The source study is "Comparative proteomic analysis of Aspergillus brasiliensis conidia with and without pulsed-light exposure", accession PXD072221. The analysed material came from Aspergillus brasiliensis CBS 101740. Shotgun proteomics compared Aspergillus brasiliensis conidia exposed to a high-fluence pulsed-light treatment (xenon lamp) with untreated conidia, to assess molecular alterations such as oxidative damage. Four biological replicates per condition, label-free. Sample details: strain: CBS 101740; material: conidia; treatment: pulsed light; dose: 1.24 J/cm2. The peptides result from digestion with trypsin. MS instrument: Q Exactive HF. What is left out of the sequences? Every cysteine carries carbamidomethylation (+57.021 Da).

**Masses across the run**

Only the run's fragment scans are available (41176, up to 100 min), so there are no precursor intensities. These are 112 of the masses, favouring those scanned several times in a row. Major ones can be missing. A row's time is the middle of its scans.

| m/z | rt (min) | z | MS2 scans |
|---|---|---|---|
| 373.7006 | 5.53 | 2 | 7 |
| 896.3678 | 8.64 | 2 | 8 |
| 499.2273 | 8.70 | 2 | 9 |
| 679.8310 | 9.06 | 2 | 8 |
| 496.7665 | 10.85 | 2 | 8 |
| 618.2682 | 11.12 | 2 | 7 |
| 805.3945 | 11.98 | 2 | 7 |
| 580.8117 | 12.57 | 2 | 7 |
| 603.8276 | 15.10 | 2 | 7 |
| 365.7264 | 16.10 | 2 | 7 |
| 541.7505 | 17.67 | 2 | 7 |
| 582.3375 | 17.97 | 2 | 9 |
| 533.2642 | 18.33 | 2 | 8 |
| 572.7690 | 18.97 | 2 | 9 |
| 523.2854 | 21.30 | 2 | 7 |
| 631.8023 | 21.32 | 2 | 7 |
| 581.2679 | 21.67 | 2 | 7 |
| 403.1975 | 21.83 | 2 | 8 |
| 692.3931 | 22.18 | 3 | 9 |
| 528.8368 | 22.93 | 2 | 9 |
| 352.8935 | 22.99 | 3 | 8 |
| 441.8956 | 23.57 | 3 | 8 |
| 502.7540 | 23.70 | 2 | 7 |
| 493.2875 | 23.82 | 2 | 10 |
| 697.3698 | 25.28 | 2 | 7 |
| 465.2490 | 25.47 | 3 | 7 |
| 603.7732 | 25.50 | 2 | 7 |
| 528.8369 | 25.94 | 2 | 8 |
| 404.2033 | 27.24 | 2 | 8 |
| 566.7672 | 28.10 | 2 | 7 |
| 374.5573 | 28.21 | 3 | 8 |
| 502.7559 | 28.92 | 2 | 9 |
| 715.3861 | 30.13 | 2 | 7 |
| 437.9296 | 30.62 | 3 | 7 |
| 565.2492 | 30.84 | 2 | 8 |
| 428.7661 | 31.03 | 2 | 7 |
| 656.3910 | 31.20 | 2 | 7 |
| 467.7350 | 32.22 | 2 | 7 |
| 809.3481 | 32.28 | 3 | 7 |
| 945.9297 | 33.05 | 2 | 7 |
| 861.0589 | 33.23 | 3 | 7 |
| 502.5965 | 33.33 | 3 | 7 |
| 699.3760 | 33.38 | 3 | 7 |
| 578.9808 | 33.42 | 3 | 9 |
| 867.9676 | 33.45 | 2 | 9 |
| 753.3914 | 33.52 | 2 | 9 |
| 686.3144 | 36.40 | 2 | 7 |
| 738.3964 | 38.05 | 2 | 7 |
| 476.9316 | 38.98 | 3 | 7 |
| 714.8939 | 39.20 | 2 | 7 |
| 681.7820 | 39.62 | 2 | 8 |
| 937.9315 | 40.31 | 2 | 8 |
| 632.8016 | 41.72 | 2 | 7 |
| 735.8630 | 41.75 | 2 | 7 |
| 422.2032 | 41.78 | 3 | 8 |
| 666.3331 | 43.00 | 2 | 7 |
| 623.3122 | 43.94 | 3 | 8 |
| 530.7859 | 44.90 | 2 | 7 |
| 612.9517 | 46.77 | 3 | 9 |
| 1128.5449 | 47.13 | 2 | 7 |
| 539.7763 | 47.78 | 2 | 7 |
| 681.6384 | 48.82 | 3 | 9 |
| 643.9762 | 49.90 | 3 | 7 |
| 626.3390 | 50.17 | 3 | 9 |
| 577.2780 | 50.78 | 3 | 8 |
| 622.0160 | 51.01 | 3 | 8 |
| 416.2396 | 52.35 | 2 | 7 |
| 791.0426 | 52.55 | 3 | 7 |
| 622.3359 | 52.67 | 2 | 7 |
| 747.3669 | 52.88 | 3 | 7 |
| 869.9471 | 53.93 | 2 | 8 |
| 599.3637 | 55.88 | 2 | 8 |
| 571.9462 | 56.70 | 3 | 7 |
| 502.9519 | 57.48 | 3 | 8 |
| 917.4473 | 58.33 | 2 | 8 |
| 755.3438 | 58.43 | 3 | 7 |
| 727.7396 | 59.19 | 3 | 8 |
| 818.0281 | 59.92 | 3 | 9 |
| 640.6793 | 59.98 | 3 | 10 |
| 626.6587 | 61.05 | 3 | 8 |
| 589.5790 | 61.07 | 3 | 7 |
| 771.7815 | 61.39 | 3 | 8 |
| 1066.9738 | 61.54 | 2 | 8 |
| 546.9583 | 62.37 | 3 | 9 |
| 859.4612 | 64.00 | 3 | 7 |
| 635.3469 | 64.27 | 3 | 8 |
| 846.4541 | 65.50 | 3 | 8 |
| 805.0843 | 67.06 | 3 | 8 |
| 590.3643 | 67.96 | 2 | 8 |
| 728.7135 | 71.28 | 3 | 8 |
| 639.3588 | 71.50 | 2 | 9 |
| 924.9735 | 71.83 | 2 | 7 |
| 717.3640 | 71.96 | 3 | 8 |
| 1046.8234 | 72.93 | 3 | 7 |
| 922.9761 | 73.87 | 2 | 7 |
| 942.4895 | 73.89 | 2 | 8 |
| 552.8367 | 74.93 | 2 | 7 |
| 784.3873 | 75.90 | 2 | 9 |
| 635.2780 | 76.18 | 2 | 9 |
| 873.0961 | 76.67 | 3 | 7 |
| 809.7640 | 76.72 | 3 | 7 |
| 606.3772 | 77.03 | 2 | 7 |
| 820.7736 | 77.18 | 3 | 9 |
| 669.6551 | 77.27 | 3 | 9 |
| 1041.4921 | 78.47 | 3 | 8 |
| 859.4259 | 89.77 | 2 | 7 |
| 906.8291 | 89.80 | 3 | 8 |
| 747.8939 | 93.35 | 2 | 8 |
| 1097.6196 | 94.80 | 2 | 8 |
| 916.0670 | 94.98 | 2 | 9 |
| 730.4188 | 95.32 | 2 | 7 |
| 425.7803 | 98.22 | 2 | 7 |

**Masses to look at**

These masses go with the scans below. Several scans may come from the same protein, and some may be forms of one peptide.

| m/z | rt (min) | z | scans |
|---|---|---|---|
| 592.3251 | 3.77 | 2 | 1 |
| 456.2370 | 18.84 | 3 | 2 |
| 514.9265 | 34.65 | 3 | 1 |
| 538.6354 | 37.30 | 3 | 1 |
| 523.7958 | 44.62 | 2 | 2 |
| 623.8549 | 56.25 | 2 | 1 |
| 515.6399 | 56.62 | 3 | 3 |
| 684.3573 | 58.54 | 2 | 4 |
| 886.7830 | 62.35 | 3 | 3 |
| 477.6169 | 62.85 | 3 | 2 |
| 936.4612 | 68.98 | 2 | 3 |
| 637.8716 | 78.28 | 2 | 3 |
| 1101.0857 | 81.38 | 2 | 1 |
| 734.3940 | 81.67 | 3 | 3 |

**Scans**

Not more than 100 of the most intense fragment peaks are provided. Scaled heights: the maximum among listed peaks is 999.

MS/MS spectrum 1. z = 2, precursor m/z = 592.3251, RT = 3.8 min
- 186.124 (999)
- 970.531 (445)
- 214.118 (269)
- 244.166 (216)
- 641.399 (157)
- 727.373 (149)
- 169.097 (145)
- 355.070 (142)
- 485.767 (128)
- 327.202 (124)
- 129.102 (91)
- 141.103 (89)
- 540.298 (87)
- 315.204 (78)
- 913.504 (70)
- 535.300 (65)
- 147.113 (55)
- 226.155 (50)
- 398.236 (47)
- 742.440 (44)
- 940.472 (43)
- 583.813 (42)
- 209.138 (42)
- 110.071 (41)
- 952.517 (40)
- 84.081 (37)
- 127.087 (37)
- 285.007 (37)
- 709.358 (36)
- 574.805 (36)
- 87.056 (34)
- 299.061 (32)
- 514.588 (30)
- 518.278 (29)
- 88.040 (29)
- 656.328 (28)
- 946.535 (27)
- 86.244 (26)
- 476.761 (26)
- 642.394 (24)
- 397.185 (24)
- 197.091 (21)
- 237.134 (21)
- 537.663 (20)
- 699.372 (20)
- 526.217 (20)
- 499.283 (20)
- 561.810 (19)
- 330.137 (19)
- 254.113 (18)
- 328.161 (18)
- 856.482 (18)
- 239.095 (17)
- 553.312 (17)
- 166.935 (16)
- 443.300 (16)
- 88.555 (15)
Assignment: NVGGNTPTKAPK (0.99)
Peaks accounted for: 84.081 (immonium K-NH3), 87.056 (a1), 129.102 (y1-H2O), 141.103 (AP-CO internal), 147.113 (y1), 169.097 (AP internal), 186.124 (a2), 197.091 (b2-NH3), 214.118 (b2), 226.155 (y2-H2O), 244.166 (y2), 254.113 (b3-NH3), 315.204 (y3), 327.202 (PTK internal), 328.161 (b4), 398.236 (PTKA internal), 443.300 (y4), 476.761 (y10-H2O²⁺), 485.767 (y10²⁺), 526.217 (b6-NH3), 535.300 (y11²⁺), 583.813 (parent-NH3²⁺), 641.399 (y6), 742.440 (y7), 856.482 (y8), 913.504 (y9), 940.472 (b10), 952.517 (y10-H2O), 970.531 (y10)

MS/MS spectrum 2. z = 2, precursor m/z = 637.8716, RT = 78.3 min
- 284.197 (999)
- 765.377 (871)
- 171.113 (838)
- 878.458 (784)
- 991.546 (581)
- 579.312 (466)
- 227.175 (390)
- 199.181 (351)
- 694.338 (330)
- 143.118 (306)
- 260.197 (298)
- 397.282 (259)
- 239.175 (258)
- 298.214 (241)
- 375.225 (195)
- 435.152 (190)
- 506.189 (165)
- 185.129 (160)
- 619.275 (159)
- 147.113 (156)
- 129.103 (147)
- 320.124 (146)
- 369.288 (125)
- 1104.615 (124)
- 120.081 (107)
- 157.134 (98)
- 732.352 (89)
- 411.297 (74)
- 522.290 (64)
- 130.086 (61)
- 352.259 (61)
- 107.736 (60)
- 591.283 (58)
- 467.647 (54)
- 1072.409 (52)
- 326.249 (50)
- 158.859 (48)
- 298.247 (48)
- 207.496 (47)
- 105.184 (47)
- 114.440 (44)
Assignment: VAILIADGFDLK (0.99)
Peaks accounted for: 120.081 (immonium F), 129.103 (y1-H2O), 130.086 (y1-NH3), 143.118 (a2), 147.113 (y1), 157.134 (AI-CO internal), 171.113 (b2), 185.129 (AI internal), 199.181 (IL-CO internal), 227.175 (IL internal), 260.197 (y2), 284.197 (b3), 298.214 (AIL internal), 320.124 (DGF internal), 369.288 (a4), 375.225 (y3), 397.282 (b4), 411.297 (AILI internal), 435.152 (DGFD internal), 522.290 (y4), 579.312 (y5), 694.338 (y6), 765.377 (y7), 878.458 (y8), 991.546 (y9)

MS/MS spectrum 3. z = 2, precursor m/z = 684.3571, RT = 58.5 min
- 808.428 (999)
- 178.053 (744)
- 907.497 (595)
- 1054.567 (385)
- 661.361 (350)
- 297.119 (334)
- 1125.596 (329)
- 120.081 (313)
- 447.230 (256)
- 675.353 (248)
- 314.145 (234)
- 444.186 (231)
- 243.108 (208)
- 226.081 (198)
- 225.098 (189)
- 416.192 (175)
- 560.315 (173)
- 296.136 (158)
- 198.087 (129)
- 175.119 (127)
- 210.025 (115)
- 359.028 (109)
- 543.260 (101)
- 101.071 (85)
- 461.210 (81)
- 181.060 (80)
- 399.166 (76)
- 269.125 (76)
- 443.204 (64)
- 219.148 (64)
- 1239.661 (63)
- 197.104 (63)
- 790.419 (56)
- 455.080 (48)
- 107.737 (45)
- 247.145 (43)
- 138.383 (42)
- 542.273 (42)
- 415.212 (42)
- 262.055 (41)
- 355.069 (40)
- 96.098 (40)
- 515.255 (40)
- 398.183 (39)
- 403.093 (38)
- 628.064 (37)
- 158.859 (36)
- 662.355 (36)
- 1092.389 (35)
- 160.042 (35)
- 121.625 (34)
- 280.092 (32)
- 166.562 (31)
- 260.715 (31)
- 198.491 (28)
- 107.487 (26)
Assignment: QNAFVFTIGSQR (0.99)
Peaks accounted for: 101.071 (a1), 120.081 (immonium F), 175.119 (y1), 219.148 (FV-CO internal), 225.098 (b2-H2O), 226.081 (b2-NH3), 243.108 (b2), 247.145 (FV internal), 296.136 (b3-H2O), 297.119 (b3-NH3), 314.145 (b3), 443.204 (b4-H2O), 444.186 (b4-NH3), 447.230 (y4), 461.210 (b4), 542.273 (b5-H2O), 543.260 (b5-NH3), 560.315 (y5), 661.361 (y6), 675.353 (parent-H2O²⁺), 790.419 (y7-H2O), 808.428 (y7), 907.497 (y8), 1054.567 (y9), 1125.596 (y10)

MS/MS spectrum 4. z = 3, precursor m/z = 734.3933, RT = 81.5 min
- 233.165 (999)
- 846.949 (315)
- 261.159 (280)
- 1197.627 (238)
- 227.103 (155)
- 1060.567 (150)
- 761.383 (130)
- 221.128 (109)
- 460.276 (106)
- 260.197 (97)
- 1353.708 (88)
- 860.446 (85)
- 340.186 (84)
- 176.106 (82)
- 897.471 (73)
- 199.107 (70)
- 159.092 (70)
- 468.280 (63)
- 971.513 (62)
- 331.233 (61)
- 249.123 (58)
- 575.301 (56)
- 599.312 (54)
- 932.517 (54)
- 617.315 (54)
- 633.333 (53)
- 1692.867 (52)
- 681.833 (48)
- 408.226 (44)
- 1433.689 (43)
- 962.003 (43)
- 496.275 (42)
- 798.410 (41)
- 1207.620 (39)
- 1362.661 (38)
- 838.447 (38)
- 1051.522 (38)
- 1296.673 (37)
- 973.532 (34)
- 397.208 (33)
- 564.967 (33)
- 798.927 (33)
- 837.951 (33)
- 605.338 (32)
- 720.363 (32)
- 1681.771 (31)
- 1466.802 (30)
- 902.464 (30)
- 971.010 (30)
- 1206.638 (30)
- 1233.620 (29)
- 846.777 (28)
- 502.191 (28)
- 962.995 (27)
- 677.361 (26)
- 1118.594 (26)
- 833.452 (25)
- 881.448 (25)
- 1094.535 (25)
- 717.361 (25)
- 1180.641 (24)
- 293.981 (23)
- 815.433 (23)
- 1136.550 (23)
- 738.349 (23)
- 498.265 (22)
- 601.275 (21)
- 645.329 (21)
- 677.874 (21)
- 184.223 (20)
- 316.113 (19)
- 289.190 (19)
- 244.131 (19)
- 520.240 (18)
Assignment: FIFTPELGVHSLVWDEALK (0.99)
Peaks accounted for: 159.092 (immonium W), 199.107 (TP internal), 221.128 (FT-CO internal), 227.103 (PE internal), 233.165 (a2), 249.123 (FT internal), 260.197 (y2), 261.159 (b2), 316.113 (DEA internal), 331.233 (y3), 340.186 (PEL internal), 397.208 (PELG internal), 408.226 (b3), 460.276 (y4), 496.275 (PELGV internal), 502.191 (WDEA internal), 575.301 (y5), 599.312 (y10²⁺), 633.333 (PELGVH internal), 677.361 (y12²⁺), 717.361 (b6-H2O), 761.383 (y6), 798.410 (y14²⁺), 837.951 (y15-H2O²⁺), 838.447 (y15-NH3²⁺), 846.949 (y15²⁺), 860.446 (y7), 897.471 (y16²⁺), 962.003 (y17-H2O²⁺), 971.010 (y17²⁺), 971.513 (y17²⁺ 13C), 973.532 (y8), 1060.567 (y9), 1197.627 (y10), 1296.673 (y11), 1353.708 (y12), 1466.802 (y13), 1692.867 (y15)

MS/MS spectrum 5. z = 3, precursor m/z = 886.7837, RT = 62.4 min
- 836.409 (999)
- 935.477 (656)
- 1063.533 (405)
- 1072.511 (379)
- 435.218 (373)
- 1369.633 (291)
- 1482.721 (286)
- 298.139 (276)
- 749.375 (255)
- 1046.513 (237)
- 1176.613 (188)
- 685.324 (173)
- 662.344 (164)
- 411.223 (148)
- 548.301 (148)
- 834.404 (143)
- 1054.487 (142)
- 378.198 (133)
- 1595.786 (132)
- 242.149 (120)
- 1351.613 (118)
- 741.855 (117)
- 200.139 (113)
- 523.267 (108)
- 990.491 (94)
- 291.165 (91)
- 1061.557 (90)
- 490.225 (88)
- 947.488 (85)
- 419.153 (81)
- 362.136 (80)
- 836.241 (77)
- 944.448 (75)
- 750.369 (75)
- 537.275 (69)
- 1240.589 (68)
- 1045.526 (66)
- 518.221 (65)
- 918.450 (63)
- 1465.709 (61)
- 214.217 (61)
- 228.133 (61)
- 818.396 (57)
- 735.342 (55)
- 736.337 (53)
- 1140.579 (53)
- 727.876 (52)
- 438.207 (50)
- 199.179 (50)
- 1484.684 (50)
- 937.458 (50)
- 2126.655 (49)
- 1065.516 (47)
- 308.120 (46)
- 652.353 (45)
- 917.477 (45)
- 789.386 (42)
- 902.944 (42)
Assignment: ESYGVVTAHGAPAELLQVSSNIGSGSK (0.99)
Peaks accounted for: 200.139 (QV-CO internal), 228.133 (QV internal), 242.149 (LQ internal), 291.165 (y3), 298.139 (PAE internal), 362.136 (b3-H2O), 378.198 (y4), 411.223 (PAEL internal), 419.153 (b4-H2O), 435.218 (y5), 518.221 (b5-H2O), 523.267 (y11-H2O²⁺), 548.301 (y6), 662.344 (y7), 685.324 (b14²⁺), 736.337 (b7), 741.855 (b15²⁺), 749.375 (y8), 789.386 (b8-H2O), 818.396 (y9-H2O), 836.409 (y9), 917.477 (y10-H2O), 918.450 (y10-NH3), 935.477 (y10), 944.448 (b9), 990.491 (b20-NH3²⁺), 1045.526 (y11-H2O), 1046.513 (y11-NH3), 1054.487 (b11-H2O), 1063.533 (y11), 1072.511 (b11), 1176.613 (y12), 1240.589 (b13), 1351.613 (b14-H2O), 1369.633 (b14), 1482.721 (b15), 1595.786 (b16)

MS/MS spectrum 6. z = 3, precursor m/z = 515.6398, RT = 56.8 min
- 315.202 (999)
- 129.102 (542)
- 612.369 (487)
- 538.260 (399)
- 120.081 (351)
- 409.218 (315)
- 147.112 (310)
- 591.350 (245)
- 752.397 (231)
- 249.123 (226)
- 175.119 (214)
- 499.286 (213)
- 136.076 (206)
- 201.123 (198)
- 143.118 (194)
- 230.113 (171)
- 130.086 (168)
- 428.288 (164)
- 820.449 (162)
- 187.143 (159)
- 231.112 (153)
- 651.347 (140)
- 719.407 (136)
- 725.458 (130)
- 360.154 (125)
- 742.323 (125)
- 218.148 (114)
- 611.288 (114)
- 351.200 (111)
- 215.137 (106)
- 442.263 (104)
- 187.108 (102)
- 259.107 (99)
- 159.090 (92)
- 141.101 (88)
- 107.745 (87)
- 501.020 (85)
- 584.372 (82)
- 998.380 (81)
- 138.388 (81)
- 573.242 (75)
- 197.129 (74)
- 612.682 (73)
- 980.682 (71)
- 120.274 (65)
Assignment: GLKAEILTQYLPAK (0.99)
Peaks accounted for: 129.102 (y1-H2O), 130.086 (y1-NH3), 136.076 (immonium Y), 141.101 (b3-H2O²⁺), 143.118 (a2), 147.112 (y1), 187.143 (LT-CO internal), 197.129 (LT-H2O internal), 201.123 (y2-NH3), 215.137 (LT internal), 218.148 (y2), 230.113 (TQ internal), 315.202 (y3), 428.288 (y4), 442.263 (LKAE internal), 499.286 (b5), 584.372 (a6), 591.350 (y5), 612.369 (b6), 719.407 (y6), 725.458 (b7), 820.449 (y7)

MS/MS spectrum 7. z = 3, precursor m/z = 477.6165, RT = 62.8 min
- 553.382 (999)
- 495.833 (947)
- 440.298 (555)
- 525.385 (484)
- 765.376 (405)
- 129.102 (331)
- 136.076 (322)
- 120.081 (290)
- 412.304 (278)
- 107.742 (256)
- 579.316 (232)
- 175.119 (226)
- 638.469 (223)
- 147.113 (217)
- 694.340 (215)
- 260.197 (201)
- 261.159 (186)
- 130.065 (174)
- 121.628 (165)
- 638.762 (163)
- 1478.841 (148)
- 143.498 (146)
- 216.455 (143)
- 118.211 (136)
Against scan 2, the neutral mass is about 156.10 Da heavier. Shared peaks include that scan's y1, y2, y5, y6 and y7. Shifted by that mass: that scan's b3 to 440.298 (b4 here), b4 to 553.382 (b5 here).
Assignment: RVAILIADGFDLK (0.99)
Peaks accounted for: 120.081 (b2-NH3²⁺), 129.102 (y1-H2O), 147.113 (y1), 260.197 (y2), 412.304 (a4), 440.298 (b4), 525.385 (a5), 553.382 (b5), 579.316 (y5), 694.340 (y6), 765.376 (y7)

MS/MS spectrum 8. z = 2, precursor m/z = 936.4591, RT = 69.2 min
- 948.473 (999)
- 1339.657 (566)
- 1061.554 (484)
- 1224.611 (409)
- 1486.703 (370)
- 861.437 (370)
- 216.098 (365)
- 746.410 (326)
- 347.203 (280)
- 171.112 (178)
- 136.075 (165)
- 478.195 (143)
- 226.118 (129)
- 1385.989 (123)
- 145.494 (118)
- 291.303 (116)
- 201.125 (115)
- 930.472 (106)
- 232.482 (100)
Assignment: GLSQFDYLSDSAQIATR (0.99)
Peaks accounted for: 136.075 (immonium Y), 171.112 (b2), 216.098 (SQ internal), 347.203 (y3), 746.410 (y7), 861.437 (y8), 930.472 (y9-H2O), 948.473 (y9), 1061.554 (y10), 1224.611 (y11), 1339.657 (y12), 1486.703 (y13)

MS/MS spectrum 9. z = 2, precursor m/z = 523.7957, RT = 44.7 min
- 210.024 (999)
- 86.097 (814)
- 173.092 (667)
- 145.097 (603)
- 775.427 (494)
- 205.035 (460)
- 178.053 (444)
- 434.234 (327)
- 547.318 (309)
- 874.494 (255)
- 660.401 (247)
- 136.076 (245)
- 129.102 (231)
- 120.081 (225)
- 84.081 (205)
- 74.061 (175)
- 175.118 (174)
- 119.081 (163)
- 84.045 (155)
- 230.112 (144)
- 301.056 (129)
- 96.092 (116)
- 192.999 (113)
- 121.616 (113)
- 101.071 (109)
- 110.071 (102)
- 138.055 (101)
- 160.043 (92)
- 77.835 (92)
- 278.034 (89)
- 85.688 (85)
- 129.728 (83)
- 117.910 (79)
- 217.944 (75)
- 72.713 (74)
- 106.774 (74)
Assignment: TAVDLLTTGR (0.99)
Peaks accounted for: 74.061 (a1), 86.097 (immonium L/I), 145.097 (a2), 173.092 (b2), 175.118 (y1), 434.234 (y4), 547.318 (y5), 660.401 (y6), 775.427 (y7), 874.494 (y8)

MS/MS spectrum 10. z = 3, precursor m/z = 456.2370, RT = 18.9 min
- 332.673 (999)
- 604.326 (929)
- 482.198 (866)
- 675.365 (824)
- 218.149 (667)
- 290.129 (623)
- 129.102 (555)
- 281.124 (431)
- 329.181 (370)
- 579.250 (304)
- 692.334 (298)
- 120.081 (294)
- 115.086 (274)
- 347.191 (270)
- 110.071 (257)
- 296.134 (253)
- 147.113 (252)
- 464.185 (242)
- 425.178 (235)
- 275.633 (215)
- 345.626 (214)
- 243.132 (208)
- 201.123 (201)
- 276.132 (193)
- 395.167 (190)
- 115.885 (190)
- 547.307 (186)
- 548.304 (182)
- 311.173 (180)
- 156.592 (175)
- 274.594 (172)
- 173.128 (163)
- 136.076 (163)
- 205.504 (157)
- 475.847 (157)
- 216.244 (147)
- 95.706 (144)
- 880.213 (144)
Assignment: SAHEGPIAGSLEAK (0.99)
Peaks accounted for: 110.071 (immonium H), 129.102 (y1-H2O), 147.113 (y1), 201.123 (y2-NH3), 218.149 (y2), 243.132 (LE internal), 281.124 (b6-H2O²⁺), 290.129 (b6²⁺), 296.134 (b3), 329.181 (y3-H2O), 347.191 (y3), 395.167 (AHEG internal), 425.178 (b4), 464.185 (b5-H2O), 482.198 (b5), 547.307 (y5), 579.250 (b6), 604.326 (y6), 675.365 (y7), 692.334 (b7)

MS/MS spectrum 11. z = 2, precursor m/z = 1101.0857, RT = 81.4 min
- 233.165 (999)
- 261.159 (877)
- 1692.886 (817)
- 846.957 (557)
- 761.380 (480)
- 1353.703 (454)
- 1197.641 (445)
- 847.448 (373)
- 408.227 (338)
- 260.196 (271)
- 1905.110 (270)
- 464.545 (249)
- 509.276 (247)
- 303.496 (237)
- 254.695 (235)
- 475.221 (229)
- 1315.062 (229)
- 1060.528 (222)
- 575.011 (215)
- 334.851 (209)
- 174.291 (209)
The same neutral mass as scan 4, at another charge and at about the same time. Recurring here: scan 4's b2, b3, y2, y6, y10, y12, y15 and y15²⁺.
Assignment: FIFTPELGVHSLVWDEALK (0.90)
Peaks accounted for: 233.165 (a2), 260.196 (y2), 261.159 (b2), 408.227 (b3), 475.221 (FTPE internal), 509.276 (b4), 761.380 (y6), 846.957 (y15²⁺), 1197.641 (y10), 1353.703 (y12), 1692.886 (y15)

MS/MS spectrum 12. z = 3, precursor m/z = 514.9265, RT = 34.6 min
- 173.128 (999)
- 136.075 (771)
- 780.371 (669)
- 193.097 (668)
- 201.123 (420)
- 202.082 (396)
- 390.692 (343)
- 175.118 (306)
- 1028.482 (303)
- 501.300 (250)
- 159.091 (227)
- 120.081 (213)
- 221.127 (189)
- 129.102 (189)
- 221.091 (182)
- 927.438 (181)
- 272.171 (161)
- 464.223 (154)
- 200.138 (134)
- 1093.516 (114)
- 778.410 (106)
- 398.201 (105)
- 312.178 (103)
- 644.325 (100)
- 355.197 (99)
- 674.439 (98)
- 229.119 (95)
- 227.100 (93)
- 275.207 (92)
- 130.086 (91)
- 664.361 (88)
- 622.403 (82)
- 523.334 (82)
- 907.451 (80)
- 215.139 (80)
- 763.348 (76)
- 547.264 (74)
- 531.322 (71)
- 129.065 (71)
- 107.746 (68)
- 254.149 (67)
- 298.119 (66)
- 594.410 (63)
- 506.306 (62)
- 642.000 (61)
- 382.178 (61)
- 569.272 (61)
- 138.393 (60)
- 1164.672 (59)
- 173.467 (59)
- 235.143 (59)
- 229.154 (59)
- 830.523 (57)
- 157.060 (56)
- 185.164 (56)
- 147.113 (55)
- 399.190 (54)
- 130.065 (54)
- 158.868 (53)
Assignment: SLSNITFPNQEHR (0.99)
Peaks accounted for: 120.081 (immonium F), 173.128 (a2), 175.118 (y1), 201.123 (b2), 312.178 (y2), 382.178 (y6-NH3²⁺), 390.692 (y6²⁺), 464.223 (y7²⁺), 569.272 (y4), 763.348 (y6-NH3), 780.371 (y6), 927.438 (y7), 1028.482 (y8)

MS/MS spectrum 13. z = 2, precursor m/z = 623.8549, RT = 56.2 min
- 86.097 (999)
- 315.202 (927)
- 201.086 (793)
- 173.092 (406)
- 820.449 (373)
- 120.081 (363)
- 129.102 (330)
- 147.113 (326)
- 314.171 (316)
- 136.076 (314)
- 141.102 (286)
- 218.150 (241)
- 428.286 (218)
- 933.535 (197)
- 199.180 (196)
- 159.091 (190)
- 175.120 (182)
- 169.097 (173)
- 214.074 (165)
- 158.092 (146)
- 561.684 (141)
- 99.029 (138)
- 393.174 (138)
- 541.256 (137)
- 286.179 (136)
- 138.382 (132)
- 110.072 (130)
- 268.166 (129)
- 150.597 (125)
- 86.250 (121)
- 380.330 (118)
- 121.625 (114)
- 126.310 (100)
Against scan 6, the neutral mass is about 298.20 Da lighter. Shared peaks include scan 6's y1, y2, y3, y4 and y7. Shifted by that mass: scan 6's b5 to 201.086 (b2 here), b6 to 314.171 (b3 here).
Assignment: AEILTQYLPAK (0.99)
Peaks accounted for: 86.097 (immonium L/I), 129.102 (y1-H2O), 136.076 (immonium Y), 141.102 (PA-CO internal), 147.113 (y1), 169.097 (PA internal), 173.092 (a2), 201.086 (b2), 218.150 (y2), 286.179 (a3), 314.171 (b3), 315.202 (y3), 393.174 (TQY internal), 428.286 (y4), 820.449 (y7), 933.535 (y8)

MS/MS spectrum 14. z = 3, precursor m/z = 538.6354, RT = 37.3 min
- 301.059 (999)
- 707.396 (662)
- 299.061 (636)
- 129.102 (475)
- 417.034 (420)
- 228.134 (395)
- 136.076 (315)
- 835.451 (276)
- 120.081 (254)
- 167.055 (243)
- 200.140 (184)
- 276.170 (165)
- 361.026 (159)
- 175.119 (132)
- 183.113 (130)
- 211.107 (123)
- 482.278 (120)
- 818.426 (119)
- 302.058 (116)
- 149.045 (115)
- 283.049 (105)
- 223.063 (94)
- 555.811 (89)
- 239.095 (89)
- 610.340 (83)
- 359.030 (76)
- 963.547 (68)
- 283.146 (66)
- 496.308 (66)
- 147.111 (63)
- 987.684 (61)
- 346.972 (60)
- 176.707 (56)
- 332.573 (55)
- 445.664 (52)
Assignment: LNLYFKQPNLHAR (0.99)
Peaks accounted for: 120.081 (immonium F), 136.076 (immonium Y), 175.119 (y1), 200.140 (a2), 211.107 (b2-NH3), 228.134 (b2), 276.170 (FK internal), 482.278 (y8²⁺), 555.811 (y9²⁺), 610.340 (y5), 707.396 (y6), 818.426 (y7-NH3), 835.451 (y7), 963.547 (y8)

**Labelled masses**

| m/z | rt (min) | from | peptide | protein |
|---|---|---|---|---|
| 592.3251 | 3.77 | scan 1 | NVGGNTPTKAPK | Catalase (A0A1L9UYS1) |
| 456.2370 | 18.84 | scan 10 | SAHEGPIAGSLEAK | Mitochondrial outer membrane protein porin (A0A1L9UIC0) |
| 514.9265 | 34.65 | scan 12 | SLSNITFPNQEHR | PH domain-containing protein (A0A1L9V1A6) |
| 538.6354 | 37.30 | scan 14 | LNLYFKQPNLHAR | Mitochondrial outer membrane protein porin (A0A1L9UIC0) |
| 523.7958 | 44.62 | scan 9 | TAVDLLTTGR | 6-methylsalicylate decarboxylase (A0A1L9URW6) |
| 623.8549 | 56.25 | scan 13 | AEILTQYLPAK | Mitochondrial outer membrane protein porin (A0A1L9UIC0) |
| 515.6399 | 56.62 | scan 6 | GLKAEILTQYLPAK | Mitochondrial outer membrane protein porin (A0A1L9UIC0) |
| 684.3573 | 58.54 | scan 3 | QNAFVFTIGSQR | Catalase (A0A1L9UYS1) |
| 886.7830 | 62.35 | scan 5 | ESYGVVTAHGAPAELLQVSSNIGSGSK | Catalase (A0A1L9UYS1) |
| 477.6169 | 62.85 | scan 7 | RVAILIADGFDLK | Catalase (A0A1L9UYS1) |
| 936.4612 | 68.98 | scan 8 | GLSQFDYLSDSAQIATR | Catalase (A0A1L9UYS1) |
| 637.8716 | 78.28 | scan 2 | VAILIADGFDLK | Catalase (A0A1L9UYS1) |
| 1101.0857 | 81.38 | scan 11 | FIFTPELGVHSLVWDEALK | Catalase (A0A1L9UYS1) |
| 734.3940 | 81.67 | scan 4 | FIFTPELGVHSLVWDEALK | Catalase (A0A1L9UYS1) |

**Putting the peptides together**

- Scans 1, 2, 3, 4, 5, 7, 8 and 11: 7 peptides of Catalase (ASPBRDRAFT_35995, A0A1L9UYS1). These scans cover residues 242-260, 508-519, 528-557, 569-580 and 668-694 of its 723 residues.
- Scans 6, 10, 13 and 14: 4 peptides of Mitochondrial outer membrane protein porin (ASPBRDRAFT_31085, A0A1L9UIC0). These scans cover residues 48-61, 160-173 and 180-192 of its 350 residues.